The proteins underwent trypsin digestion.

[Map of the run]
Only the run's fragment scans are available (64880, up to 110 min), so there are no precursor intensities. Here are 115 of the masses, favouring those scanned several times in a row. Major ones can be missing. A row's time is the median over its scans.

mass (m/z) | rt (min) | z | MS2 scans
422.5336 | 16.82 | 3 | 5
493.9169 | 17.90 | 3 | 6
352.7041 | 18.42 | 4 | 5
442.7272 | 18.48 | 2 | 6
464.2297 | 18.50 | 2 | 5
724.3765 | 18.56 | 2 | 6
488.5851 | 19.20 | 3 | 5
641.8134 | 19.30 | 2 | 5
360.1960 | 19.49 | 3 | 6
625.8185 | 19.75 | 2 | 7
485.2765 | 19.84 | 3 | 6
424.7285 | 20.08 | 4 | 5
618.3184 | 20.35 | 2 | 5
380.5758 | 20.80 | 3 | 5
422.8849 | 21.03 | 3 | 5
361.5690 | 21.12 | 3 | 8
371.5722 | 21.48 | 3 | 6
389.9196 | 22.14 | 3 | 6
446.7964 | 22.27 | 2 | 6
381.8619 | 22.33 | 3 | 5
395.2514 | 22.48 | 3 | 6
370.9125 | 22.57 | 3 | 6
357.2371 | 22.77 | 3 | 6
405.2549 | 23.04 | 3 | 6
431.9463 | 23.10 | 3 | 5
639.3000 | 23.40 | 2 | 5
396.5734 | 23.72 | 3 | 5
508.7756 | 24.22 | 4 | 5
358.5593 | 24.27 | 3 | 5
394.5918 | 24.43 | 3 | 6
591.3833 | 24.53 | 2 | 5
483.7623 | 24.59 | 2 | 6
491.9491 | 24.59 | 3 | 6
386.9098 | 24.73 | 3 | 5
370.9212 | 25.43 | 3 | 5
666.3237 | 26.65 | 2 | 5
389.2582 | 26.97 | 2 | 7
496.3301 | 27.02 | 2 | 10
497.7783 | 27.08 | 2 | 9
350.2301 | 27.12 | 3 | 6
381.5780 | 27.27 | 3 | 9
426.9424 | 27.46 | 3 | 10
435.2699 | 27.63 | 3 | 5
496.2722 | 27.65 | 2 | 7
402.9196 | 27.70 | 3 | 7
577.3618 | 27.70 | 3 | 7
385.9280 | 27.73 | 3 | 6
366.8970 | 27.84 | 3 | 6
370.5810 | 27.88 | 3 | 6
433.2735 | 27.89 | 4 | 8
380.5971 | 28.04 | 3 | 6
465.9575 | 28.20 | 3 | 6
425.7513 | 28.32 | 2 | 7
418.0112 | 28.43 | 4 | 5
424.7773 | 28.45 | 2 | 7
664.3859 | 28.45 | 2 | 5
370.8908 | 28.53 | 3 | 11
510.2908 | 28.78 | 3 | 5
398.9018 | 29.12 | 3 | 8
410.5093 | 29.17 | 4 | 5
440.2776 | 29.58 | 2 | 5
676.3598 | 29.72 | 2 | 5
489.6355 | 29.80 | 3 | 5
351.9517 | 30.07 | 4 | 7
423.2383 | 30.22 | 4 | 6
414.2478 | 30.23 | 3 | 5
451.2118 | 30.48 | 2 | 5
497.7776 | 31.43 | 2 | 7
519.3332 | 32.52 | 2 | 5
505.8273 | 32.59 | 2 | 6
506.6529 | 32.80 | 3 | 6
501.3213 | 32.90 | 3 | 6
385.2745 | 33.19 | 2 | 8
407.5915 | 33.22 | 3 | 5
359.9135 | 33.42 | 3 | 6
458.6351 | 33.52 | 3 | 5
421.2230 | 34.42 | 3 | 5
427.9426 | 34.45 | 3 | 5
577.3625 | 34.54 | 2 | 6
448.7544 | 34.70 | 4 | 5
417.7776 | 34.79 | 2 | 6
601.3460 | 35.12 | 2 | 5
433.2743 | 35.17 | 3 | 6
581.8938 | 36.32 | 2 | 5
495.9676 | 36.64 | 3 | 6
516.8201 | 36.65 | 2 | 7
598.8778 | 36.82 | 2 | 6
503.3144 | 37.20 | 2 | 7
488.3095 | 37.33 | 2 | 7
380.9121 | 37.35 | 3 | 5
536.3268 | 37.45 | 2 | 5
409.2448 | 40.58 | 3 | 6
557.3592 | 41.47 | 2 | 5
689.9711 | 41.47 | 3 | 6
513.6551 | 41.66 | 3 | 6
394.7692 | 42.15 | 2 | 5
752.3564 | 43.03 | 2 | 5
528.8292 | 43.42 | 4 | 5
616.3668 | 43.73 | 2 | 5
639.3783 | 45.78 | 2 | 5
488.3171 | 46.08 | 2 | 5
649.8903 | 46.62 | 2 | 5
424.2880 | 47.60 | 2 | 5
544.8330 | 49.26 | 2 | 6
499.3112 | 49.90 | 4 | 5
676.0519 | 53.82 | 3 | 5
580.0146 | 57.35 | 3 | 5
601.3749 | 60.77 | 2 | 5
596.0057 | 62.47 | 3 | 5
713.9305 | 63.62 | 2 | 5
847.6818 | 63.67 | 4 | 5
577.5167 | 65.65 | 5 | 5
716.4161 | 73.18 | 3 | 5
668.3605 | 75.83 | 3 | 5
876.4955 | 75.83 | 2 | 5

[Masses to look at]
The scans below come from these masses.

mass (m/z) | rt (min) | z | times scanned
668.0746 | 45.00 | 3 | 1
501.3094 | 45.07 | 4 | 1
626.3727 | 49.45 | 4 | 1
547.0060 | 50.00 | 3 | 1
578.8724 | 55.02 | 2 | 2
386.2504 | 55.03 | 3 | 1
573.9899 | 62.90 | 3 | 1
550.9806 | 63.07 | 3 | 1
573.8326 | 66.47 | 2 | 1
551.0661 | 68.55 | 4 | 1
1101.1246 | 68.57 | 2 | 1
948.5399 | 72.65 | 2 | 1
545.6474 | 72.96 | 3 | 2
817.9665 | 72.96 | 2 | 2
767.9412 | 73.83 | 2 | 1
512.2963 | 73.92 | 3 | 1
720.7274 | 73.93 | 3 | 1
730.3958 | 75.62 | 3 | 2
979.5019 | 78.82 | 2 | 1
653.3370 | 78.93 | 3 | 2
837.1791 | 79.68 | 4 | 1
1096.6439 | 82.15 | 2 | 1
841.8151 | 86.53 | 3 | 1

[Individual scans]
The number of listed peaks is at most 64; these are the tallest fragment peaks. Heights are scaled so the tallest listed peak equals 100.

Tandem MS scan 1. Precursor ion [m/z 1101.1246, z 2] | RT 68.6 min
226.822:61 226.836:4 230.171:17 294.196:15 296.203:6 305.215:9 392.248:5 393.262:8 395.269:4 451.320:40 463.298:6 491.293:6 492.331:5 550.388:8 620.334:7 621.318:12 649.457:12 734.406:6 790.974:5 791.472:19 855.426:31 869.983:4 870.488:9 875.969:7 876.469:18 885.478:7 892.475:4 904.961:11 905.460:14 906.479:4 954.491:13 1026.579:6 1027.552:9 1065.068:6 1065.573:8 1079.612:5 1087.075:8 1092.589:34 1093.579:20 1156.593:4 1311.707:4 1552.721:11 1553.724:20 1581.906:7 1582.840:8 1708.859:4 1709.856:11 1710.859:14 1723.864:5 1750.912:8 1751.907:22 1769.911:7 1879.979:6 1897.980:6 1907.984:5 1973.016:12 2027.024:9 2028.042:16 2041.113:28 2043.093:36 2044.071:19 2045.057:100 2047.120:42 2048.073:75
Putative IDs:
1) [+304.2071]-SNDITALRPYLSDK[+304.2071], fairly high, 90%
Peak assignments:
226.822 61 unknown
226.836 4 unknown
230.171 17 unknown
294.196 15 unknown
296.203 6 unknown
305.215 9 intact tag
392.248 5 b1+
393.262 8 unknown
395.269 4 unknown
451.320 40 y1+
463.298 6 unknown
491.293 6 unknown
492.331 5 unknown
550.388 8 unknown
620.334 7 unknown
621.318 12 b3+
649.457 12 unknown
734.406 6 b4+
790.974 5 y11++
791.472 19 unknown
855.426 31 unknown
869.983 4 unknown
870.488 9 unknown
875.969 7 b13++
876.469 18 unknown
885.478 7 unknown
892.475 4 unknown
904.961 11 unknown
905.460 14 unknown
906.479 4 b6+
954.491 13 unknown
1026.579 6 y6+
1027.552 9 unknown
1065.068 6 unknown
1065.573 8 unknown
1079.612 5 unknown
1087.075 8 unknown
1092.589 34 unknown
1093.579 20 unknown
1156.593 4 unknown
1311.707 4 unknown
1552.721 11 unknown
1553.724 20 unknown
1581.906 7 unknown
1582.840 8 unknown
1708.859 4 unknown
1709.856 11 unknown
1710.859 14 unknown
1723.864 5 unknown
1750.912 8 b13+
1751.907 22 unknown
1769.911 7 unknown
1879.979 6 unknown
1897.980 6 unknown
1907.984 5 unknown
1973.016 12 unknown
2027.024 9 unknown
2028.042 16 unknown
2041.113 28 unknown
2043.093 36 unknown
2044.071 19 unknown
2045.057 100 unknown
2047.120 42 unknown
2048.073 75 unknown

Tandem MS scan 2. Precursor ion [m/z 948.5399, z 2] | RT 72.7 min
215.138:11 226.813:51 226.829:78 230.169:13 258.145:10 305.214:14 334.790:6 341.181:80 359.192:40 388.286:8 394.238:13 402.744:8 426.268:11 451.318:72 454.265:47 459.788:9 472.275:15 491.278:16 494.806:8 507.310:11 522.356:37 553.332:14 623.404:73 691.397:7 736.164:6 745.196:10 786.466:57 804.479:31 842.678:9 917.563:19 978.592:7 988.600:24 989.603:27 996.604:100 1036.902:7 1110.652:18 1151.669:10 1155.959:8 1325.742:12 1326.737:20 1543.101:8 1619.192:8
Putative IDs:
1) SGLTIVNTNPLYTAK[+304.2071], high, 99%
Peak assignments:
215.138 11 internal LT
226.813 51 unknown
226.829 78 unknown
230.169 13 unknown
258.145 10 b3+
305.214 14 intact tag
334.790 6 unknown
341.181 80 b4-H2O+
359.192 40 b4+
388.286 8 unknown
394.238 13 unknown
402.744 8 unknown
426.268 11 unknown
451.318 72 y1+
454.265 47 b5-H2O+
459.788 9 unknown
472.275 15 b5+
491.278 16 unknown
494.806 8 unknown
507.310 11 unknown
522.356 37 y2+
553.332 14 b6-H2O+
623.404 73 y3+
691.397 7 unknown
736.164 6 unknown
745.196 10 unknown
786.466 57 y4+
804.479 31 unknown
842.678 9 unknown
917.563 19 unknown
978.592 7 y6-H2O+
988.600 24 unknown
989.603 27 unknown
996.604 100 y6+
1036.902 7 unknown
1110.652 18 y7+
1151.669 10 unknown
1155.959 8 unknown
1325.742 12 y9+
1326.737 20 unknown
1543.101 8 unknown
1619.192 8 unknown

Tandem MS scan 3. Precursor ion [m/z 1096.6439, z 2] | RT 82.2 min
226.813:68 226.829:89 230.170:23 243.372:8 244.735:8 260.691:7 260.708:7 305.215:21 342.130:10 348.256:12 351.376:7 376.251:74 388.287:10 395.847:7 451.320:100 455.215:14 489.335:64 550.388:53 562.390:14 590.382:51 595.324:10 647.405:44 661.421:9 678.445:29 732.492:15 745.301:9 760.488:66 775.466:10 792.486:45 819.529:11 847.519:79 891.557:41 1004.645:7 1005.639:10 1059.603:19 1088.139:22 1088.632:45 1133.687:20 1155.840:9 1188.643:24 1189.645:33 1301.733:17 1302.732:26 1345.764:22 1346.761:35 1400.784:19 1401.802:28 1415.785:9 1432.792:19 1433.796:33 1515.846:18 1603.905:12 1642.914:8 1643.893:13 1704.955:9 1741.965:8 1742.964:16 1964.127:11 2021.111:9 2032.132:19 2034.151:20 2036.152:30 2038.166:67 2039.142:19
Putative IDs:
1) [+304.2071]-ALTGLSPDEIVNQVK[+304.2071], high, 99%
Peak assignments:
226.813 68 unknown
226.829 89 unknown
230.170 23 unknown
243.372 8 unknown
244.735 8 unknown
260.691 7 unknown
260.708 7 unknown
305.215 21 intact tag
342.130 10 internal PDE
348.256 12 a1+
351.376 7 unknown
376.251 74 b1+
388.287 10 unknown
395.847 7 unknown
451.320 100 y1+
455.215 14 internal PDEI
489.335 64 b2+
550.388 53 y2+
562.390 14 a3+
590.382 51 b3+
595.324 10 unknown
647.405 44 b4+
661.421 9 y3-NH3+
678.445 29 y3+
732.492 15 a5+
745.301 9 unknown
760.488 66 b5+
775.466 10 y4-NH3+
792.486 45 y4+
819.529 11 a6+
847.519 79 b6+
891.557 41 y5+
1004.645 7 y6+
1005.639 10 unknown
1059.603 19 b8+
1088.139 22 parent-NH3++
1088.632 45 parent-NH3++ iso1
1133.687 20 y7+
1155.840 9 unknown
1188.643 24 b9+
1189.645 33 b9+ iso1
1301.733 17 b10+
1302.732 26 b10+ iso1
1345.764 22 y9+
1346.761 35 y9+ iso1
1400.784 19 b11+
1401.802 28 unknown
1415.785 9 unknown
1432.792 19 y10+
1433.796 33 y10+ iso1
1515.846 18 unknown
1603.905 12 unknown
1642.914 8 unknown
1643.893 13 unknown
1704.955 9 unknown
1741.965 8 b14+
1742.964 16 b14+ iso1
1964.127 11 unknown
2021.111 9 unknown
2032.132 19 unknown
2034.151 20 unknown
2036.152 30 unknown
2038.166 67 unknown
2039.142 19 unknown

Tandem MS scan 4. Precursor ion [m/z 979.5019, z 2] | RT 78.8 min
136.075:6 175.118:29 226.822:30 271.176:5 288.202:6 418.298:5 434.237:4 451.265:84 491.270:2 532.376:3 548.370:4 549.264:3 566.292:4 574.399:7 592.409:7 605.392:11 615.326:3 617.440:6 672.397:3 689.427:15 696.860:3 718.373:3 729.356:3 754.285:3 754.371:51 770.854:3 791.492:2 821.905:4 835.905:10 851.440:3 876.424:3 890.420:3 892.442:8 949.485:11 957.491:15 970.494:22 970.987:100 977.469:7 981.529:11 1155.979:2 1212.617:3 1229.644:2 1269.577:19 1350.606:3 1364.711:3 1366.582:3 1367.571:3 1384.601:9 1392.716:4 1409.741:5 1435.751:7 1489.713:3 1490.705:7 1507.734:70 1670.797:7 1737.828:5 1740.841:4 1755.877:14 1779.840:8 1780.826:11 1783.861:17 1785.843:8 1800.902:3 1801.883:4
Putative IDs:
1) [+304.2071]-LRDYETFYDYLR, high, 99%
Peak assignments:
136.075 6 Y immonium
175.118 29 y1+
226.822 30 unknown
271.176 5 y2-NH3+
288.202 6 y2+
418.298 5 b1+
434.237 4 y3-NH3+
451.265 84 y3+
491.270 2 unknown
532.376 3 unknown
548.370 4 unknown
549.264 3 y4-NH3+
566.292 4 y4+
574.399 7 b2+
592.409 7 unknown
605.392 11 unknown
615.326 3 b7++
617.440 6 unknown
672.397 3 b3-NH3+
689.427 15 b3+
696.860 3 b8++
718.373 3 unknown
729.356 3 y5+
754.285 3 unknown
754.371 51 b9++
770.854 3 y11++
791.492 2 unknown
821.905 4 unknown
835.905 10 b10++
851.440 3 unknown
876.424 3 y6+
890.420 3 unknown
892.442 8 b11++
949.485 11 unknown
957.491 15 unknown
970.494 22 parent-H2O++
970.987 100 parent-NH3++
977.469 7 y7+
981.529 11 b5+
1155.979 2 unknown
1212.617 3 b7-NH3+
1229.644 2 b7+
1269.577 19 y9+
1350.606 3 unknown
1364.711 3 a8+
1366.582 3 y10-H2O+
1367.571 3 y10-NH3+
1384.601 9 y10+
1392.716 4 b8+
1409.741 5 unknown
1435.751 7 unknown
1489.713 3 b9-H2O+
1490.705 7 b9-NH3+
1507.734 70 b9+
1670.797 7 b10+
1737.828 5 unknown
1740.841 4 unknown
1755.877 14 unknown
1779.840 8 unknown
1780.826 11 unknown
1783.861 17 unknown
1785.843 8 unknown
1800.902 3 unknown
1801.883 4 unknown

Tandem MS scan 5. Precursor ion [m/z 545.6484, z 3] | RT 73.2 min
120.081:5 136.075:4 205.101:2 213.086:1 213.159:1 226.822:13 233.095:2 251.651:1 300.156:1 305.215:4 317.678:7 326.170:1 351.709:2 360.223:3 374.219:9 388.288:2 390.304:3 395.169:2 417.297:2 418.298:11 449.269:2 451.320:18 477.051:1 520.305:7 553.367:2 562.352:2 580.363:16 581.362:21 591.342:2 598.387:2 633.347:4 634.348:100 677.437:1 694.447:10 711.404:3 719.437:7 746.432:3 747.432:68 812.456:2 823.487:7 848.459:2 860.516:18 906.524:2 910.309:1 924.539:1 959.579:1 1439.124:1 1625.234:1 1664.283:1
Putative IDs:
1) [+304.2071]-LYIETMEK[+304.2071], high, 99%
Peak assignments:
120.081 5 unknown
136.075 4 Y immonium
205.101 2 unknown
213.086 1 unknown
213.159 1 unknown
226.822 13 unknown
233.095 2 unknown
251.651 1 unknown
300.156 1 unknown
305.215 4 intact tag
317.678 7 unknown
326.170 1 unknown
351.709 2 unknown
360.223 3 unknown
374.219 9 unknown
388.288 2 unknown
390.304 3 a1+
395.169 2 unknown
417.297 2 unknown
418.298 11 b1+
449.269 2 unknown
451.320 18 y1+
477.051 1 unknown
520.305 7 unknown
553.367 2 a2+
562.352 2 y2-H2O+
580.363 16 y2+
581.362 21 b2+
591.342 2 unknown
598.387 2 unknown
633.347 4 unknown
634.348 100 unknown
677.437 1 unknown
694.447 10 b3+
711.404 3 y3+
719.437 7 unknown
746.432 3 unknown
747.432 68 unknown
812.456 2 y4+
823.487 7 b4+
848.459 2 unknown
860.516 18 unknown
906.524 2 b5-H2O+
910.309 1 unknown
924.539 1 b5+
959.579 1 unknown
1439.124 1 unknown
1625.234 1 unknown
1664.283 1 unknown

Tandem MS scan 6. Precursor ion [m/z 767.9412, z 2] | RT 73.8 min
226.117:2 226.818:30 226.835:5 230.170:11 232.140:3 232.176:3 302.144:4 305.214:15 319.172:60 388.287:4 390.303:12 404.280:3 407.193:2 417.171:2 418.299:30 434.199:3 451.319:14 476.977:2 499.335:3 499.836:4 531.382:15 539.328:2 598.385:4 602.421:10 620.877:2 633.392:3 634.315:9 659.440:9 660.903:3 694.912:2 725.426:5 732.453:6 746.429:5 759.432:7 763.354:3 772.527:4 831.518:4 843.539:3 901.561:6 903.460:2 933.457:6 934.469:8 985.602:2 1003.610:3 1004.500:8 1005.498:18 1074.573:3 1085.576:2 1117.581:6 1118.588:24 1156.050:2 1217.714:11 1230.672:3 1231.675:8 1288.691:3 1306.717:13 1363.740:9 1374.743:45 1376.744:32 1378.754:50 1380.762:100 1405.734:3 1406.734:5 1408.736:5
Putative IDs:
1) [+304.2071]-LIAGLETVDSGR, high, 99%
Peak assignments:
226.117 2 unknown
226.818 30 unknown
226.835 5 unknown
230.170 11 unknown
232.140 3 y2+
232.176 3 unknown
302.144 4 y3-NH3+
305.214 15 intact tag
319.172 60 y3+
388.287 4 unknown
390.303 12 a1+
404.280 3 unknown
407.193 2 unknown
417.171 2 y4-NH3+
418.299 30 b1+
434.199 3 y4+
451.319 14 unknown
476.977 2 unknown
499.335 3 unknown
499.836 4 unknown
531.382 15 b2+
539.328 2 unknown
598.385 4 unknown
602.421 10 b3+
620.877 2 unknown
633.392 3 unknown
634.315 9 y6+
659.440 9 b4+
660.903 3 unknown
694.912 2 unknown
725.426 5 unknown
732.453 6 unknown
746.429 5 unknown
759.432 7 parent-NH3++
763.354 3 y7+
772.527 4 b5+
831.518 4 unknown
843.539 3 unknown
901.561 6 b6+
903.460 2 unknown
933.457 6 y9+
934.469 8 unknown
985.602 2 unknown
1003.610 3 unknown
1004.500 8 y10+
1005.498 18 unknown
1074.573 3 unknown
1085.576 2 unknown
1117.581 6 y11+
1118.588 24 unknown
1156.050 2 unknown
1217.714 11 unknown
1230.672 3 unknown
1231.675 8 unknown
1288.691 3 unknown
1306.717 13 unknown
1363.740 9 unknown
1374.743 45 unknown
1376.744 32 unknown
1378.754 50 unknown
1380.762 100 unknown
1405.734 3 unknown
1406.734 5 unknown
1408.736 5 unknown

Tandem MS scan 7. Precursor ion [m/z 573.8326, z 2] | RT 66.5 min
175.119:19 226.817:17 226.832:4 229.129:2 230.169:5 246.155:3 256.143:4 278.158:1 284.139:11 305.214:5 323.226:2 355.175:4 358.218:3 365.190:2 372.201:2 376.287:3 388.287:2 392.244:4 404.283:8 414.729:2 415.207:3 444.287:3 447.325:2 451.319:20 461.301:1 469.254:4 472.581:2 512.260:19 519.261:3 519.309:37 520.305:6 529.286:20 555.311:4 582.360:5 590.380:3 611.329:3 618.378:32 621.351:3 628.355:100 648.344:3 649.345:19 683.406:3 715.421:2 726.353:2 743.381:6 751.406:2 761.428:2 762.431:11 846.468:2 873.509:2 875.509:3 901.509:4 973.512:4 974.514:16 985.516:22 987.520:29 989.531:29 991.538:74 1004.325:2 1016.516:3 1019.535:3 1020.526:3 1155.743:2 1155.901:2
Putative IDs:
1) [+304.2071]-VDVPWAR, high, 99%
Peak assignments:
175.119 19 y1+
226.817 17 unknown
226.832 4 unknown
229.129 2 y2-NH3+
230.169 5 unknown
246.155 3 y2+
256.143 4 internal PW-CO
278.158 1 unknown
284.139 11 internal PW
305.214 5 intact tag
323.226 2 unknown
355.175 4 internal PWA
358.218 3 unknown
365.190 2 unknown
372.201 2 unknown
376.287 3 a1+
388.287 2 unknown
392.244 4 unknown
404.283 8 b1+
414.729 2 unknown
415.207 3 y3-NH3+
444.287 3 unknown
447.325 2 unknown
451.319 20 unknown
461.301 1 unknown
469.254 4 unknown
472.581 2 unknown
512.260 19 y4-NH3+
519.261 3 unknown
519.309 37 b2+
520.305 6 unknown
529.286 20 y4+
555.311 4 unknown
582.360 5 unknown
590.380 3 a3+
611.329 3 y5-NH3+
618.378 32 b3+
621.351 3 unknown
628.355 100 y5+
648.344 3 unknown
649.345 19 unknown
683.406 3 unknown
715.421 2 unknown
726.353 2 y6-NH3+
743.381 6 y6+
751.406 2 unknown
761.428 2 unknown
762.431 11 unknown
846.468 2 unknown
873.509 2 a5+
875.509 3 unknown
901.509 4 b5+
973.512 4 unknown
974.514 16 unknown
985.516 22 unknown
987.520 29 unknown
989.531 29 unknown
991.538 74 unknown
1004.325 2 unknown
1016.516 3 unknown
1019.535 3 unknown
1020.526 3 unknown
1155.743 2 unknown
1155.901 2 unknown

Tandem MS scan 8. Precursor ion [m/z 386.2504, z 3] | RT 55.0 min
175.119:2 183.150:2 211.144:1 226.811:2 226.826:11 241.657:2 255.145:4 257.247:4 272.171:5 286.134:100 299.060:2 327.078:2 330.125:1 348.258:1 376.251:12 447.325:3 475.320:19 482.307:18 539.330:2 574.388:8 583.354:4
Putative IDs:
1) [+304.2071]-AVVTPLPR, high, 99%
Peak assignments:
175.119 2 y1+
183.150 2 unknown
211.144 1 unknown
226.811 2 unknown
226.826 11 unknown
241.657 2 y4++
255.145 4 y2-NH3+
257.247 4 unknown
272.171 5 y2+
286.134 100 unknown
299.060 2 unknown
327.078 2 unknown
330.125 1 unknown
348.258 1 a1+
376.251 12 b1+
447.325 3 a2+
475.320 19 b2+
482.307 18 y4+
539.330 2 unknown
574.388 8 b3+
583.354 4 y5+

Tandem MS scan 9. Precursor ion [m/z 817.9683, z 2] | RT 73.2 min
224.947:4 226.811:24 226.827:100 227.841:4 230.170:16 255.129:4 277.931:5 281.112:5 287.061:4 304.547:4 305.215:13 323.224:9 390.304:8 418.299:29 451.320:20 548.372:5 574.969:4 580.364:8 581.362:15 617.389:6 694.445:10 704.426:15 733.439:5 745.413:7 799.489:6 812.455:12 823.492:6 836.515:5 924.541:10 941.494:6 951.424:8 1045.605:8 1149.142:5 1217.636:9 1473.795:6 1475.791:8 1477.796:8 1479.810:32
Same neutral mass as scan 5, at another charge and at about the same time. Shared peaks include that scan's b1+, b2+, b3+, b4+, b5+, y1+, y2+ and y4+.
Putative IDs:
1) [+304.2071]-LYIETMEK[+304.2071], high, 99%
Peak assignments:
224.947 4 unknown
226.811 24 unknown
226.827 100 unknown
227.841 4 unknown
230.170 16 unknown
255.129 4 unknown
277.931 5 unknown
281.112 5 unknown
287.061 4 unknown
304.547 4 unknown
305.215 13 intact tag
323.224 9 unknown
390.304 8 a1+
418.299 29 b1+
451.320 20 y1+
548.372 5 unknown
574.969 4 unknown
580.364 8 y2+
581.362 15 b2+
617.389 6 unknown
694.445 10 b3+
704.426 15 unknown
733.439 5 unknown
745.413 7 unknown
799.489 6 unknown
812.455 12 y4+
823.492 6 b4+
836.515 5 unknown
924.541 10 b5+
941.494 6 y5+
951.424 8 unknown
1045.605 8 unknown
1149.142 5 unknown
1217.636 9 y7+
1473.795 6 unknown
1475.791 8 unknown
1477.796 8 unknown
1479.810 32 unknown

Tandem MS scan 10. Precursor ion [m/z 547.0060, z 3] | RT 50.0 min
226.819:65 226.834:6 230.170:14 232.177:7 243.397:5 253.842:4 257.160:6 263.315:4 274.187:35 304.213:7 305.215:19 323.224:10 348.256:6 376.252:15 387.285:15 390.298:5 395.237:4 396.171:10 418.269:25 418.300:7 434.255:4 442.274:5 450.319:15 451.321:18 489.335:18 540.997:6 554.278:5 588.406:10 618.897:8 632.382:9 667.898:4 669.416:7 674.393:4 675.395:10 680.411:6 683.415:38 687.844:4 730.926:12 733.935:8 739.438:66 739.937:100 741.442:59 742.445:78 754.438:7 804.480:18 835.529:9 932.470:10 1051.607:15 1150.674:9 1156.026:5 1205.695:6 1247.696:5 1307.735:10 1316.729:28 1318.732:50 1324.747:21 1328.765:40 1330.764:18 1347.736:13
Putative IDs:
1) [+304.2071]-ALVTDK[+304.2071]EVR, high, 99%
Peak assignments:
226.819 65 unknown
226.834 6 unknown
230.170 14 unknown
232.177 7 unknown
243.397 5 unknown
253.842 4 unknown
257.160 6 y2-NH3+
263.315 4 unknown
274.187 35 y2+
304.213 7 unknown
305.215 19 intact tag
323.224 10 unknown
348.256 6 a1+
376.252 15 b1+
387.285 15 unknown
390.298 5 unknown
395.237 4 unknown
396.171 10 unknown
418.269 25 y4++
418.300 7 unknown
434.255 4 unknown
442.274 5 unknown
450.319 15 unknown
451.321 18 unknown
489.335 18 b2+
540.997 6 parent-H2O+++
554.278 5 unknown
588.406 10 b3+
618.897 8 b6++
632.382 9 y8++
667.898 4 unknown
669.416 7 unknown
674.393 4 unknown
675.395 10 unknown
680.411 6 unknown
683.415 38 b7++
687.844 4 unknown
730.926 12 unknown
733.935 8 unknown
739.438 66 unknown
739.937 100 unknown
741.442 59 unknown
742.445 78 unknown
754.438 7 unknown
804.480 18 b5+
835.529 9 y4+
932.470 10 unknown
1051.607 15 y6+
1150.674 9 y7+
1156.026 5 unknown
1205.695 6 unknown
1247.696 5 unknown
1307.735 10 unknown
1316.729 28 unknown
1318.732 50 unknown
1324.747 21 unknown
1328.765 40 unknown
1330.764 18 unknown
1347.736 13 unknown

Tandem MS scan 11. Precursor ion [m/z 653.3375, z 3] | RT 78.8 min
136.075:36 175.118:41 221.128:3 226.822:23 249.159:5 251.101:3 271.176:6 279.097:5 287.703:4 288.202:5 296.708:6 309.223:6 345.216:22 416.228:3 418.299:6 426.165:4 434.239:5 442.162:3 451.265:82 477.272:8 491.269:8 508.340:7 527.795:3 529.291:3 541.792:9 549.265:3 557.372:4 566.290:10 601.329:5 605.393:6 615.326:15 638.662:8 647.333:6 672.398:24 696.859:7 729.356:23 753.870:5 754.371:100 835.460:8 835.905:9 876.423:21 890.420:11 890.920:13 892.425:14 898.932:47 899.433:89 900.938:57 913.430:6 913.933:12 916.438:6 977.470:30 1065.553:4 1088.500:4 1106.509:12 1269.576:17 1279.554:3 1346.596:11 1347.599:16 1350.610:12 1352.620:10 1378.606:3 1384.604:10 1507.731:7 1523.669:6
The same neutral mass as scan 4, at another charge and at about the same time. The peaks in common include scan 4's y2+, y3+, y4+, y5+, y6+, y7+, y9+ and y10+.
Putative IDs:
1) [+304.2071]-LRDYETFYDYLR, high, 99%
Peak assignments:
136.075 36 Y immonium
175.118 41 y1+
221.128 3 unknown
226.822 23 unknown
249.159 5 unknown
251.101 3 internal DY-CO
271.176 6 y2-NH3+
279.097 5 internal DY
287.703 4 b2++
288.202 5 y2+
296.708 6 unknown
309.223 6 unknown
345.216 22 b3++
416.228 3 unknown
418.299 6 b1+
426.165 4 internal FYD
434.239 5 y3-NH3+
442.162 3 internal YDY
451.265 82 y3+
477.272 8 unknown
491.269 8 b5++
508.340 7 unknown
527.795 3 unknown
529.291 3 unknown
541.792 9 b6++
549.265 3 y4-NH3+
557.372 4 b2-NH3+
566.290 10 y4+
601.329 5 unknown
605.393 6 unknown
615.326 15 b7++
638.662 8 unknown
647.333 6 parent-H2O+++
672.398 24 b3-NH3+
696.859 7 b8++
729.356 23 y5+
753.870 5 unknown
754.371 100 b9++
835.460 8 b4-NH3+
835.905 9 b10++
876.423 21 y6+
890.420 11 unknown
890.920 13 unknown
892.425 14 unknown
898.932 47 unknown
899.433 89 unknown
900.938 57 unknown
913.430 6 unknown
913.933 12 unknown
916.438 6 unknown
977.470 30 y7+
1065.553 4 b6-NH3+
1088.500 4 y8-H2O+
1106.509 12 y8+
1269.576 17 y9+
1279.554 3 unknown
1346.596 11 unknown
1347.599 16 unknown
1350.610 12 unknown
1352.620 10 unknown
1378.606 3 unknown
1384.604 10 y10+
1507.731 7 b9+
1523.669 6 y11-NH3+

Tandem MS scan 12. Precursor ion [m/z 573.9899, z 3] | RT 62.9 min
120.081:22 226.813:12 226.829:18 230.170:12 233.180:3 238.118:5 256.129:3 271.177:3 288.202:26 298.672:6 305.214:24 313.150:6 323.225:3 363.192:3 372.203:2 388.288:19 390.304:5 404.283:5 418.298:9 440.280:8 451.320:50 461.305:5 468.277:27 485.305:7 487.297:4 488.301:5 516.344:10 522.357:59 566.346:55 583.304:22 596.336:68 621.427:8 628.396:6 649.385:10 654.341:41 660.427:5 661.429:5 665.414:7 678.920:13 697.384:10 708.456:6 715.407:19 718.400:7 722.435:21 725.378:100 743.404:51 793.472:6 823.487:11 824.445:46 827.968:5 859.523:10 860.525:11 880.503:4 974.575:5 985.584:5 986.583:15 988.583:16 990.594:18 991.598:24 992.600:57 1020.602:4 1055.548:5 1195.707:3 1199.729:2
Putative IDs:
1) [+304.2071]-YQFPSAGVDK[+304.2071], high, 99%
Peak assignments:
120.081 22 F immonium
226.813 12 unknown
226.829 18 unknown
230.170 12 unknown
233.180 3 unknown
238.118 5 internal PSA-H2O
256.129 3 internal PSA
271.177 3 unknown
288.202 26 unknown
298.672 6 unknown
305.214 24 intact tag
313.150 6 internal PSAG
323.225 3 unknown
363.192 3 unknown
372.203 2 unknown
388.288 19 unknown
390.304 5 unknown
404.283 5 unknown
418.298 9 unknown
440.280 8 a1+
451.320 50 y1+
461.305 5 unknown
468.277 27 b1+
485.305 7 unknown
487.297 4 unknown
488.301 5 unknown
516.344 10 unknown
522.357 59 unknown
566.346 55 y2+
583.304 22 unknown
596.336 68 b2+
621.427 8 unknown
628.396 6 unknown
649.385 10 unknown
654.341 41 unknown
660.427 5 unknown
661.429 5 unknown
665.414 7 y3+
678.920 13 unknown
697.384 10 unknown
708.456 6 unknown
715.407 19 a3+
718.400 7 unknown
722.435 21 y4+
725.378 100 unknown
743.404 51 b3+
793.472 6 y5+
823.487 11 unknown
824.445 46 unknown
827.968 5 unknown
859.523 10 unknown
860.525 11 unknown
880.503 4 y6+
974.575 5 unknown
985.584 5 unknown
986.583 15 unknown
988.583 16 unknown
990.594 18 unknown
991.598 24 unknown
992.600 57 unknown
1020.602 4 unknown
1055.548 5 b7+
1195.707 3 unknown
1199.729 2 unknown

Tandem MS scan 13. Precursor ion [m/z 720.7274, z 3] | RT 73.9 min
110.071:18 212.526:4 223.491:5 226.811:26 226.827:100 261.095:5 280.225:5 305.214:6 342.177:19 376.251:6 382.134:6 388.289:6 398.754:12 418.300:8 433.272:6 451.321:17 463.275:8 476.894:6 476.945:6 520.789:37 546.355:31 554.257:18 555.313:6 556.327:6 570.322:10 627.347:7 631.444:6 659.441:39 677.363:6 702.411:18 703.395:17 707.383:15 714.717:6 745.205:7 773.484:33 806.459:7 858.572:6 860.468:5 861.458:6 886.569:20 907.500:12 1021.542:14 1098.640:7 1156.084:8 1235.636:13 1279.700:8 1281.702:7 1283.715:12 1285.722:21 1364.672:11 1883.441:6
Putative IDs:
1) [+304.2071]-AGLLHEDVNTVAGFGLSR, high, 99%
Peak assignments:
110.071 18 H immonium
212.526 4 unknown
223.491 5 unknown
226.811 26 unknown
226.827 100 unknown
261.095 5 unknown
280.225 5 unknown
305.214 6 intact tag
342.177 19 unknown
376.251 6 b1+
382.134 6 internal HED
388.289 6 unknown
398.754 12 b5++
418.300 8 unknown
433.272 6 b2+
451.321 17 unknown
463.275 8 b6++
476.894 6 unknown
476.945 6 unknown
520.789 37 b7++
546.355 31 b3+
554.257 18 unknown
555.313 6 unknown
556.327 6 unknown
570.322 10 b8++
627.347 7 b9++
631.444 6 a4+
659.441 39 b4+
677.363 6 unknown
702.411 18 unknown
703.395 17 unknown
707.383 15 y7+
714.717 6 unknown
745.205 7 unknown
773.484 33 unknown
806.459 7 y8+
858.572 6 unknown
860.468 5 unknown
861.458 6 unknown
886.569 20 unknown
907.500 12 y9+
1021.542 14 y10+
1098.640 7 unknown
1156.084 8 unknown
1235.636 13 y12+
1279.700 8 unknown
1281.702 7 unknown
1283.715 12 unknown
1285.722 21 unknown
1364.672 11 y13+
1883.441 6 unknown

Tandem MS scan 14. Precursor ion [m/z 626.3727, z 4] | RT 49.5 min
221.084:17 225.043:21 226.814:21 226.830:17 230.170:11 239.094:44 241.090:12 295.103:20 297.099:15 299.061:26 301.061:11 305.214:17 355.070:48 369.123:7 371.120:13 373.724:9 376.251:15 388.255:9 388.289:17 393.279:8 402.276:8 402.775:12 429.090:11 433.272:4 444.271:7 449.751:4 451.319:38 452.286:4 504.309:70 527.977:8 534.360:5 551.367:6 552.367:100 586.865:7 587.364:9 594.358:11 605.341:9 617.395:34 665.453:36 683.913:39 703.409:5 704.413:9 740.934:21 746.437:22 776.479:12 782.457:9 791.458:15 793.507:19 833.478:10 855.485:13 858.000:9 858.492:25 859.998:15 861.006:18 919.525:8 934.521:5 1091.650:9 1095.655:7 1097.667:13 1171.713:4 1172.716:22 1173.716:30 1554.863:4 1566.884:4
Putative IDs:
1) [+304.2071]-AQIESTK[+304.2071]NTQQITK[+304.2071], high, 99%
Peak assignments:
221.084 17 unknown
225.043 21 unknown
226.814 21 unknown
226.830 17 unknown
230.170 11 unknown
239.094 44 unknown
241.090 12 unknown
295.103 20 unknown
297.099 15 unknown
299.061 26 unknown
301.061 11 unknown
305.214 17 intact tag
355.070 48 unknown
369.123 7 unknown
371.120 13 unknown
373.724 9 unknown
376.251 15 b1+
388.255 9 y4-H2O++
388.289 17 unknown
393.279 8 unknown
402.276 8 unknown
402.775 12 unknown
429.090 11 unknown
433.272 4 unknown
444.271 7 unknown
449.751 4 unknown
451.319 38 y1+
452.286 4 y5-H2O++
504.309 70 b2+
527.977 8 unknown
534.360 5 y2-H2O+
551.367 6 unknown
552.367 100 y2+
586.865 7 unknown
587.364 9 unknown
594.358 11 unknown
605.341 9 unknown
617.395 34 b3+
665.453 36 y3+
683.913 39 b7++
703.409 5 unknown
704.413 9 unknown
740.934 21 b8++
746.437 22 b4+
776.479 12 y4-NH3+
782.457 9 b9-H2O++
791.458 15 b9++
793.507 19 y4+
833.478 10 unknown
855.485 13 b10++
858.000 9 unknown
858.492 25 unknown
859.998 15 unknown
861.006 18 unknown
919.525 8 b11++
934.521 5 b6+
1091.650 9 unknown
1095.655 7 unknown
1097.667 13 unknown
1171.713 4 unknown
1172.716 22 unknown
1173.716 30 unknown
1554.863 4 unknown
1566.884 4 unknown

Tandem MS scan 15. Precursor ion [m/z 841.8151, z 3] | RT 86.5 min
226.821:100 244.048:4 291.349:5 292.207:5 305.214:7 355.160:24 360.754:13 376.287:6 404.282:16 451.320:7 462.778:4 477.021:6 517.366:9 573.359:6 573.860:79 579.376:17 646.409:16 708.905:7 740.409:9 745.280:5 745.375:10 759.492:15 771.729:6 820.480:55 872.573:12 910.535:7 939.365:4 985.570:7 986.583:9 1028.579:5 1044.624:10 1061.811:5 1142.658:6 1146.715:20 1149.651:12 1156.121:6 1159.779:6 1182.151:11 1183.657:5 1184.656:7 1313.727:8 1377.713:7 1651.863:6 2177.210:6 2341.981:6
Putative IDs:
1) [+304.2071]-VIEIIGDAM[+15.9949]DPLTDLK[+304.2071]R, high, 99%
Peak assignments:
226.821 100 unknown
244.048 4 unknown
291.349 5 unknown
292.207 5 unknown
305.214 7 intact tag
355.160 24 unknown
360.754 13 y3++
376.287 6 a1+
404.282 16 b1+
451.320 7 unknown
462.778 4 unknown
477.021 6 unknown
517.366 9 b2+
573.359 6 unknown
573.860 79 y7++
579.376 17 unknown
646.409 16 b3+
708.905 7 unknown
740.409 9 y10++
745.280 5 unknown
745.375 10 unknown
759.492 15 b4+
771.729 6 unknown
820.480 55 parent-CH4SO+++
872.573 12 b5+
910.535 7 unknown
939.365 4 unknown
985.570 7 unknown
986.583 9 unknown
1028.579 5 unknown
1044.624 10 b7+
1061.811 5 unknown
1142.658 6 unknown
1146.715 20 y7+
1149.651 12 unknown
1156.121 6 unknown
1159.779 6 unknown
1182.151 11 unknown
1183.657 5 unknown
1184.656 7 unknown
1313.727 8 b10-CH4SO+
1377.713 7 b10+
1651.863 6 y12+
2177.210 6 unknown
2341.981 6 unknown

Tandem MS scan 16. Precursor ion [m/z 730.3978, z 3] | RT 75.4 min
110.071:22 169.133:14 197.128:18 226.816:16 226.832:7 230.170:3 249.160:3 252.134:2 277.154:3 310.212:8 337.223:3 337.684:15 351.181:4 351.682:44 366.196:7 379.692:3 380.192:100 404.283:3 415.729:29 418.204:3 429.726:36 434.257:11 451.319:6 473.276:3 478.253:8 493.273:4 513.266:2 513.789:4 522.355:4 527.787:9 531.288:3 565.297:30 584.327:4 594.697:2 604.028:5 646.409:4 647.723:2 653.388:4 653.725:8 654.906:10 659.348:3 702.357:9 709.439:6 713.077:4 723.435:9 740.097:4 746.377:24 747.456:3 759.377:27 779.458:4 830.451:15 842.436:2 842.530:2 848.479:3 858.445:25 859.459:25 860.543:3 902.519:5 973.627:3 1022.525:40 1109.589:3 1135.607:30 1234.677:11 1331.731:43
Putative IDs:
1) [+304.2071]-EMHGVPVIYLSQLNER, high, 99%
Peak assignments:
110.071 22 H immonium
169.133 14 internal VP-CO
197.128 18 internal VP
226.816 16 unknown
226.832 7 unknown
230.170 3 unknown
249.160 3 internal IY-CO
252.134 2 unknown
277.154 3 internal IY
310.212 8 internal PVI
337.223 3 unknown
337.684 15 unknown
351.181 4 unknown
351.682 44 b3++
366.196 7 unknown
379.692 3 unknown
380.192 100 b4++
404.283 3 unknown
415.729 29 unknown
418.204 3 y3+
429.726 36 b5++
434.257 11 b1+
451.319 6 unknown
473.276 3 internal PVIY
478.253 8 b6++
493.273 4 unknown
513.266 2 unknown
513.789 4 unknown
522.355 4 unknown
527.787 9 b7++
531.288 3 y4+
565.297 30 b2+
584.327 4 b8++
594.697 2 unknown
604.028 5 unknown
646.409 4 unknown
647.723 2 unknown
653.388 4 unknown
653.725 8 unknown
654.906 10 unknown
659.348 3 y5+
702.357 9 b3+
709.439 6 unknown
713.077 4 unknown
723.435 9 unknown
740.097 4 unknown
746.377 24 y6+
747.456 3 unknown
759.377 27 b4+
779.458 4 unknown
830.451 15 a5+
842.436 2 y7-NH3+
842.530 2 unknown
848.479 3 unknown
858.445 25 b5+
859.459 25 y7+
860.543 3 unknown
902.519 5 unknown
973.627 3 unknown
1022.525 40 y8+
1109.589 3 unknown
1135.607 30 y9+
1234.677 11 y10+
1331.731 43 y11+

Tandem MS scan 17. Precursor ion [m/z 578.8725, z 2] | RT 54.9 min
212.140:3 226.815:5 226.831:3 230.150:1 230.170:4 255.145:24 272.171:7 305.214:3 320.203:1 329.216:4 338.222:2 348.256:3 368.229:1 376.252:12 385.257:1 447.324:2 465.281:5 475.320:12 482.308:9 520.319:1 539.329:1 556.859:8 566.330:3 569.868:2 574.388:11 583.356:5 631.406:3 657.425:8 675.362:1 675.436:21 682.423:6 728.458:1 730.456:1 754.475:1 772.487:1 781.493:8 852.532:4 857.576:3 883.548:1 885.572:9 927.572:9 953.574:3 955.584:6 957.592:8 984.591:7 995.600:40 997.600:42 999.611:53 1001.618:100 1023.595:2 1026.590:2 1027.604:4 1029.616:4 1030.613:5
The same neutral mass as scan 8, at another charge and at about the same time. Shared peaks include scan 8's b1+, b2+, b3+, y2+, y4+ and y5+.
Putative IDs:
1) [+304.2071]-AVVTPLPR, high, 99%
Peak assignments:
212.140 3 unknown
226.815 5 unknown
226.831 3 unknown
230.150 1 unknown
230.170 4 unknown
255.145 24 y2-NH3+
272.171 7 y2+
305.214 3 intact tag
320.203 1 unknown
329.216 4 unknown
338.222 2 unknown
348.256 3 a1+
368.229 1 y3-NH3+
376.252 12 b1+
385.257 1 y3+
447.324 2 a2+
465.281 5 y4-NH3+
475.320 12 b2+
482.308 9 y4+
520.319 1 unknown
539.329 1 unknown
556.859 8 unknown
566.330 3 y5-NH3+
569.868 2 parent-H2O++
574.388 11 b3+
583.356 5 y5+
631.406 3 unknown
657.425 8 b4-H2O+
675.362 1 unknown
675.436 21 b4+
682.423 6 y6+
728.458 1 unknown
730.456 1 unknown
754.475 1 b5-H2O+
772.487 1 b5+
781.493 8 y7+
852.532 4 unknown
857.576 3 a6+
883.548 1 unknown
885.572 9 b6+
927.572 9 unknown
953.574 3 unknown
955.584 6 unknown
957.592 8 unknown
984.591 7 unknown
995.600 40 unknown
997.600 42 unknown
999.611 53 unknown
1001.618 100 unknown
1023.595 2 unknown
1026.590 2 unknown
1027.604 4 unknown
1029.616 4 unknown
1030.613 5 unknown

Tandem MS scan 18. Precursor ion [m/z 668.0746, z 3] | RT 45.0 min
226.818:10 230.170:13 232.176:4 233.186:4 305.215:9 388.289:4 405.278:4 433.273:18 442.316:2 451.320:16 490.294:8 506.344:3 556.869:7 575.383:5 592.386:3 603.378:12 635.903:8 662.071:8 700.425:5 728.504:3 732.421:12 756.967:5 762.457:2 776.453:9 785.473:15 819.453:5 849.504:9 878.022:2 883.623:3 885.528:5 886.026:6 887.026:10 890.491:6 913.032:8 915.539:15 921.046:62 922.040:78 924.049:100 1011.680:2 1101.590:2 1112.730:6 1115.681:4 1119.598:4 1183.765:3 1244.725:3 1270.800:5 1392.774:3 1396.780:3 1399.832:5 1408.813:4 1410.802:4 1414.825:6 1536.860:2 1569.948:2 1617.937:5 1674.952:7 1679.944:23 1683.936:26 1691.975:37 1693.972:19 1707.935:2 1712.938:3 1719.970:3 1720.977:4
Putative IDs:
1) [+304.2071]-QGIESATQK[+304.2071]K[+304.2071], high, 99%
Peak assignments:
226.818 10 unknown
230.170 13 unknown
232.176 4 unknown
233.186 4 unknown
305.215 9 intact tag
388.289 4 unknown
405.278 4 a1+
433.273 18 b1+
442.316 2 y2++
451.320 16 y1+
490.294 8 b2+
506.344 3 y3++
556.869 7 y4++
575.383 5 a3+
592.386 3 y5++
603.378 12 b3+
635.903 8 y6++
662.071 8 parent-H2O+++
700.425 5 y7++
728.504 3 unknown
732.421 12 b4+
756.967 5 y8++
762.457 2 unknown
776.453 9 b9++
785.473 15 y9++
819.453 5 b5+
849.504 9 unknown
878.022 2 unknown
883.623 3 y2+
885.528 5 unknown
886.026 6 unknown
887.026 10 unknown
890.491 6 b6+
913.032 8 unknown
915.539 15 unknown
921.046 62 unknown
922.040 78 unknown
924.049 100 unknown
1011.680 2 y3+
1101.590 2 b8-H2O+
1112.730 6 y4+
1115.681 4 unknown
1119.598 4 b8+
1183.765 3 y5+
1244.725 3 unknown
1270.800 5 y6+
1392.774 3 unknown
1396.780 3 unknown
1399.832 5 y7+
1408.813 4 unknown
1410.802 4 unknown
1414.825 6 unknown
1536.860 2 unknown
1569.948 2 y9+
1617.937 5 unknown
1674.952 7 unknown
1679.944 23 unknown
1683.936 26 unknown
1691.975 37 unknown
1693.972 19 unknown
1707.935 2 unknown
1712.938 3 unknown
1719.970 3 unknown
1720.977 4 unknown

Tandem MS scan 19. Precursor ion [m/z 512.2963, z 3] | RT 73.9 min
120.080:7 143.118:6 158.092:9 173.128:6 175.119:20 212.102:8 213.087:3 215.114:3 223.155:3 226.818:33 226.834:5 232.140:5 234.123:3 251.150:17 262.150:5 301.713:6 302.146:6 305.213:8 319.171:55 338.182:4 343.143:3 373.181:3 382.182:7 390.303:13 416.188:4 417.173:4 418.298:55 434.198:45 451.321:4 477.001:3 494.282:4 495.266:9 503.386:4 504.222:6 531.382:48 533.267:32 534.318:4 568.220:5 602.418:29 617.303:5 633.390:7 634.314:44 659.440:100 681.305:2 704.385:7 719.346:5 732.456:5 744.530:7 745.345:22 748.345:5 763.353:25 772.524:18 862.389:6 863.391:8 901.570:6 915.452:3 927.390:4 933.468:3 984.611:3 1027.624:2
Same neutral mass as scan 6, at another charge and at about the same time. Shared peaks include scan 6's b5+, b6+, y2+, y3+, y4+, y6+, y7+ and y9+.
Putative IDs:
1) [+304.2071]-LIAGLETVDSGR, high, 99%
Peak assignments:
120.080 7 unknown
143.118 6 unknown
158.092 9 y1-NH3+
173.128 6 unknown
175.119 20 y1+
212.102 8 unknown
213.087 3 unknown
215.114 3 y2-NH3+
223.155 3 unknown
226.818 33 unknown
226.834 5 unknown
232.140 5 y2+
234.123 3 unknown
251.150 17 unknown
262.150 5 unknown
301.713 6 unknown
302.146 6 y3-NH3+
305.213 8 intact tag
319.171 55 y3+
338.182 4 unknown
343.143 3 unknown
373.181 3 unknown
382.182 7 y7++
390.303 13 a1+
416.188 4 y4-H2O+
417.173 4 y4-NH3+
418.298 55 b1+
434.198 45 y4+
451.321 4 unknown
477.001 3 unknown
494.282 4 unknown
495.266 9 unknown
503.386 4 a2+
504.222 6 unknown
531.382 48 b2+
533.267 32 y5+
534.318 4 unknown
568.220 5 unknown
602.418 29 b3+
617.303 5 unknown
633.390 7 unknown
634.314 44 y6+
659.440 100 b4+
681.305 2 unknown
704.385 7 unknown
719.346 5 unknown
732.456 5 unknown
744.530 7 a5+
745.345 22 y7-H2O+
748.345 5 unknown
763.353 25 y7+
772.524 18 b5+
862.389 6 unknown
863.391 8 unknown
901.570 6 b6+
915.452 3 y9-H2O+
927.390 4 unknown
933.468 3 y9+
984.611 3 b7-H2O+
1027.624 2 unknown

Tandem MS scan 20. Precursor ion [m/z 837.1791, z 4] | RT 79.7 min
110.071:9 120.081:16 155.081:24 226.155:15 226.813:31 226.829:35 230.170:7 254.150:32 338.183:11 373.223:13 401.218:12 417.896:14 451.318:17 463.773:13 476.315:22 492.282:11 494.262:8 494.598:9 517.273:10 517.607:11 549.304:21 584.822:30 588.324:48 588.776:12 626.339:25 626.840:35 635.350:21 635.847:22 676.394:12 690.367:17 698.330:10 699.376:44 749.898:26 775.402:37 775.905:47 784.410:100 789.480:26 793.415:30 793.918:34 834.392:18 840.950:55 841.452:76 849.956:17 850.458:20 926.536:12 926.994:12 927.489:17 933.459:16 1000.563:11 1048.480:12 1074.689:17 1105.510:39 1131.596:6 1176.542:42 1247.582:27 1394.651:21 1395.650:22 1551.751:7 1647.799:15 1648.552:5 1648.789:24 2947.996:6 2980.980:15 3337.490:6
Putative IDs:
1) [+304.2071]-VQSGIHGNATQTSIPGVFAAGDVMDHIYR, high, 99%
Peak assignments:
110.071 9 H immonium
120.081 16 F immonium
155.081 24 internal PG
226.155 15 unknown
226.813 31 unknown
226.829 35 unknown
230.170 7 unknown
254.150 32 internal PGV
338.183 11 y2+
373.223 13 unknown
401.218 12 internal PGVF
417.896 14 unknown
451.318 17 unknown
463.773 13 b6++
476.315 22 unknown
492.282 11 b7++
494.262 8 unknown
494.598 9 unknown
517.273 10 unknown
517.607 11 unknown
549.304 21 b8++
584.822 30 b9++
588.324 48 y4+
588.776 12 y10++
626.339 25 b10-H2O++
626.840 35 b10-H2O++ iso1
635.350 21 b10++
635.847 22 b10++ iso1
676.394 12 b4+
690.367 17 b11-H2O++
698.330 10 unknown
699.376 44 b11++
749.898 26 b12++
775.402 37 unknown
775.905 47 unknown
784.410 100 b13-H2O++
789.480 26 b5+
793.415 30 b13++
793.918 34 b13++ iso1
834.392 18 y6+
840.950 55 b14-H2O++
841.452 76 b14-H2O++ iso1
849.956 17 b14++
850.458 20 b14++ iso1
926.536 12 b6+
926.994 12 b16++
927.489 17 b16++ iso1
933.459 16 y7+
1000.563 11 unknown
1048.480 12 y8+
1074.689 17 unknown
1105.510 39 y9+
1131.596 6 unknown
1176.542 42 y10+
1247.582 27 y11+
1394.651 21 y12+
1395.650 22 y12+ iso1
1551.751 7 unknown
1647.799 15 y15+
1648.552 5 unknown
1648.789 24 y15+ iso1
2947.996 6 unknown
2980.980 15 unknown
3337.490 6 unknown

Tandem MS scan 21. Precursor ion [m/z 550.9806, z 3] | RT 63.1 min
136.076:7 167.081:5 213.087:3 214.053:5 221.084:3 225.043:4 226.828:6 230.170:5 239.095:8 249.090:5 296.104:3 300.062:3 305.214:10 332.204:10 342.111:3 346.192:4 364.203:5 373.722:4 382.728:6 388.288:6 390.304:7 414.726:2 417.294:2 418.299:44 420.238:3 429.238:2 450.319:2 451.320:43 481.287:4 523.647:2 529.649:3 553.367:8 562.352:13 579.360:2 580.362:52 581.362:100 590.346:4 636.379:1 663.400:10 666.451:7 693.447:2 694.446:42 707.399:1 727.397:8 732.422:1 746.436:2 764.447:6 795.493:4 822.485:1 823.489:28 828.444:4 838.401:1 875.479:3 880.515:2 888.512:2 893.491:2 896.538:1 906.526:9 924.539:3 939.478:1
Compared with scan 5, this peptide measures about 16.00 Da heavier. Shared peaks include scan 5's b1+, b2+, b3+, b4+, b5+, y1+ and y2+. Moved by the same mass: that scan's y3+ to 727.397, y4+ to 828.444.
Putative IDs:
1) [+304.2071]-LYIETM[+15.9949]EK[+304.2071], high, 99%
Peak assignments:
136.076 7 Y immonium
167.081 5 unknown
213.087 3 unknown
214.053 5 unknown
221.084 3 unknown
225.043 4 unknown
226.828 6 unknown
230.170 5 unknown
239.095 8 unknown
249.090 5 internal TM[+15.9949]
296.104 3 unknown
300.062 3 unknown
305.214 10 intact tag
332.204 10 y3-CH4SO++
342.111 3 unknown
346.192 4 unknown
364.203 5 y3++
373.722 4 unknown
382.728 6 y4-CH4SO++
388.288 6 unknown
390.304 7 a1+
414.726 2 y4++
417.294 2 unknown
418.299 44 b1+
420.238 3 unknown
429.238 2 unknown
450.319 2 unknown
451.320 43 y1+
481.287 4 unknown
523.647 2 unknown
529.649 3 parent-CH4SO+++
553.367 8 a2+
562.352 13 y2-H2O+
579.360 2 unknown
580.362 52 y2+
581.362 100 b2+
590.346 4 unknown
636.379 1 unknown
663.400 10 y3-CH4SO+
666.451 7 a3+
693.447 2 unknown
694.446 42 b3+
707.399 1 unknown
727.397 8 y3+
732.422 1 unknown
746.436 2 unknown
764.447 6 y4-CH4SO+
795.493 4 a4+
822.485 1 unknown
823.489 28 b4+
828.444 4 y4+
838.401 1 unknown
875.479 3 unknown
880.515 2 unknown
888.512 2 unknown
893.491 2 y5-CH4SO+
896.538 1 a5+
906.526 9 b5-H2O+
924.539 3 b5+
939.478 1 y5-H2O+

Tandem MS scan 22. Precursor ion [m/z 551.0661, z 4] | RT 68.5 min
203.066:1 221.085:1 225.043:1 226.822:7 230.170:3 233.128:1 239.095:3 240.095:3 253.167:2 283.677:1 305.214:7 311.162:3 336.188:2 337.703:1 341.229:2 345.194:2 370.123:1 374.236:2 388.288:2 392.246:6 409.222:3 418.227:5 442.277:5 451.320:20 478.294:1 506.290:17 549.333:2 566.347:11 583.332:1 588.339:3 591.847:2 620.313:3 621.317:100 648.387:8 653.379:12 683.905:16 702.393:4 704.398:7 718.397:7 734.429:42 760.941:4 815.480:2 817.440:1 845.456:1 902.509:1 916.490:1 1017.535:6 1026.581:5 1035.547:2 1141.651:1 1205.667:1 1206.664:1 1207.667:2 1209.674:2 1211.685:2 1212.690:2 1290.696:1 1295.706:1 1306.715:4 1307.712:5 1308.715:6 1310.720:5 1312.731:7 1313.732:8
Same neutral mass as scan 1, in a different charge state and at about the same time. Recurring here: scan 1's b1+, b3+, y1+ and y6+.
Putative IDs:
1) [+304.2071]-SNDITALRPYLSDK[+304.2071], high, 99%
Peak assignments:
203.066 1 internal SD
221.085 1 unknown
225.043 1 unknown
226.822 7 unknown
230.170 3 unknown
233.128 1 unknown
239.095 3 unknown
240.095 3 unknown
253.167 2 unknown
283.677 1 y2++
305.214 7 intact tag
311.162 3 unknown
336.188 2 unknown
337.703 1 unknown
341.229 2 internal ALR
345.194 2 unknown
370.123 1 unknown
374.236 2 unknown
388.288 2 unknown
392.246 6 b1+
409.222 3 unknown
418.227 5 unknown
442.277 5 internal TALR
451.320 20 y1+
478.294 1 a2+
506.290 17 b2+
549.333 2 unknown
566.347 11 y2+
583.332 1 y7-NH3++
588.339 3 b8++
591.847 2 y7++
620.313 3 unknown
621.317 100 b3+
648.387 8 y8++
653.379 12 y3+
683.905 16 y9++
702.393 4 unknown
704.398 7 unknown
718.397 7 b10++
734.429 42 y10++
760.941 4 unknown
815.480 2 unknown
817.440 1 b5-H2O+
845.456 1 unknown
902.509 1 unknown
916.490 1 unknown
1017.535 6 unknown
1026.581 5 y6+
1035.547 2 unknown
1141.651 1 unknown
1205.667 1 unknown
1206.664 1 unknown
1207.667 2 unknown
1209.674 2 unknown
1211.685 2 unknown
1212.690 2 unknown
1290.696 1 unknown
1295.706 1 unknown
1306.715 4 unknown
1307.712 5 unknown
1308.715 6 unknown
1310.720 5 unknown
1312.731 7 unknown
1313.732 8 unknown

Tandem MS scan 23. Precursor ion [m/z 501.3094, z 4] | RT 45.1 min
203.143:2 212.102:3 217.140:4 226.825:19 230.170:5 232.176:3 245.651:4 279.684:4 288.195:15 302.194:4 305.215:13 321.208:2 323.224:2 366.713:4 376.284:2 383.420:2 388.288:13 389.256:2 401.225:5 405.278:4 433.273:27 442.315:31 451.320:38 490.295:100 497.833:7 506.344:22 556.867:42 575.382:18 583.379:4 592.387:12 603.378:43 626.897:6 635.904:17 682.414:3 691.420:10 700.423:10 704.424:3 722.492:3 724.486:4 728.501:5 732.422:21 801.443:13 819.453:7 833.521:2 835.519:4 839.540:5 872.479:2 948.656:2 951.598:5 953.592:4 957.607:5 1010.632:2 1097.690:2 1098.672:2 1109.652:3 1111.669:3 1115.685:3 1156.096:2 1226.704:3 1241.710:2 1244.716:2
Same neutral mass as scan 18, in a different charge state and at about the same time. The peaks in common include scan 18's b5+, y1+, y2++, y3++, y4++, y5++, y6++ and y7++.
Putative IDs:
1) [+304.2071]-QGIESATQK[+304.2071]K[+304.2071], high, 99%
Peak assignments:
203.143 2 unknown
212.102 3 unknown
217.140 4 unknown
226.825 19 unknown
230.170 5 unknown
232.176 3 unknown
245.651 4 unknown
279.684 4 unknown
288.195 15 unknown
302.194 4 unknown
305.215 13 intact tag
321.208 2 unknown
323.224 2 unknown
366.713 4 unknown
376.284 2 unknown
383.420 2 unknown
388.288 13 unknown
389.256 2 unknown
401.225 5 unknown
405.278 4 a1+
433.273 27 b1+
442.315 31 y2++
451.320 38 y1+
490.295 100 b2+
497.833 7 y3-NH3++
506.344 22 y3++
556.867 42 y4++
575.382 18 a3+
583.379 4 y5-H2O++
592.387 12 y5++
603.378 43 b3+
626.897 6 y6-H2O++
635.904 17 y6++
682.414 3 unknown
691.420 10 y7-H2O++
700.423 10 y7++
704.424 3 a4+
722.492 3 unknown
724.486 4 unknown
728.501 5 unknown
732.422 21 b4+
801.443 13 b5-H2O+
819.453 7 b5+
833.521 2 unknown
835.519 4 unknown
839.540 5 unknown
872.479 2 b6-H2O+
948.656 2 unknown
951.598 5 unknown
953.592 4 unknown
957.607 5 unknown
1010.632 2 unknown
1097.690 2 unknown
1098.672 2 unknown
1109.652 3 unknown
1111.669 3 unknown
1115.685 3 unknown
1156.096 2 unknown
1226.704 3 unknown
1241.710 2 unknown
1244.716 2 unknown

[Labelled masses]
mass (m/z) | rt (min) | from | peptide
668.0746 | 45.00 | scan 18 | [+304.2071]-QGIESATQK[+304.2071]K[+304.2071]
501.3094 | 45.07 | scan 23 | [+304.2071]-QGIESATQK[+304.2071]K[+304.2071]
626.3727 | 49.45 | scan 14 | [+304.2071]-AQIESTK[+304.2071]NTQQITK[+304.2071]
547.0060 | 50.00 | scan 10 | [+304.2071]-ALVTDK[+304.2071]EVR
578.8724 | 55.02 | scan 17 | [+304.2071]-AVVTPLPR
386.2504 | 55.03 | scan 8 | [+304.2071]-AVVTPLPR
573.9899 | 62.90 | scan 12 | [+304.2071]-YQFPSAGVDK[+304.2071]
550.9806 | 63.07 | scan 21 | [+304.2071]-LYIETM[+15.9949]EK[+304.2071]
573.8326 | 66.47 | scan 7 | [+304.2071]-VDVPWAR
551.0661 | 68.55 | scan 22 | [+304.2071]-SNDITALRPYLSDK[+304.2071]
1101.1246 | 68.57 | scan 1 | [+304.2071]-SNDITALRPYLSDK[+304.2071]
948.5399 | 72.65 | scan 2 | SGLTIVNTNPLYTAK[+304.2071]
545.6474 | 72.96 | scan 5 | [+304.2071]-LYIETMEK[+304.2071]
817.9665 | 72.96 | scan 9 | [+304.2071]-LYIETMEK[+304.2071]
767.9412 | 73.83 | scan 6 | [+304.2071]-LIAGLETVDSGR
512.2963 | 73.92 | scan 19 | [+304.2071]-LIAGLETVDSGR
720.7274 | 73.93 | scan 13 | [+304.2071]-AGLLHEDVNTVAGFGLSR
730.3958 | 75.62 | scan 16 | [+304.2071]-EMHGVPVIYLSQLNER
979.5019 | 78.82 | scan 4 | [+304.2071]-LRDYETFYDYLR
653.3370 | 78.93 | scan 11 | [+304.2071]-LRDYETFYDYLR
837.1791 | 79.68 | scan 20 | [+304.2071]-VQSGIHGNATQTSIPGVFAAGDVMDHIYR
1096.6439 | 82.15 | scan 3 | [+304.2071]-ALTGLSPDEIVNQVK[+304.2071]
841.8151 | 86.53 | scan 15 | [+304.2071]-VIEIIGDAM[+15.9949]DPLTDLK[+304.2071]R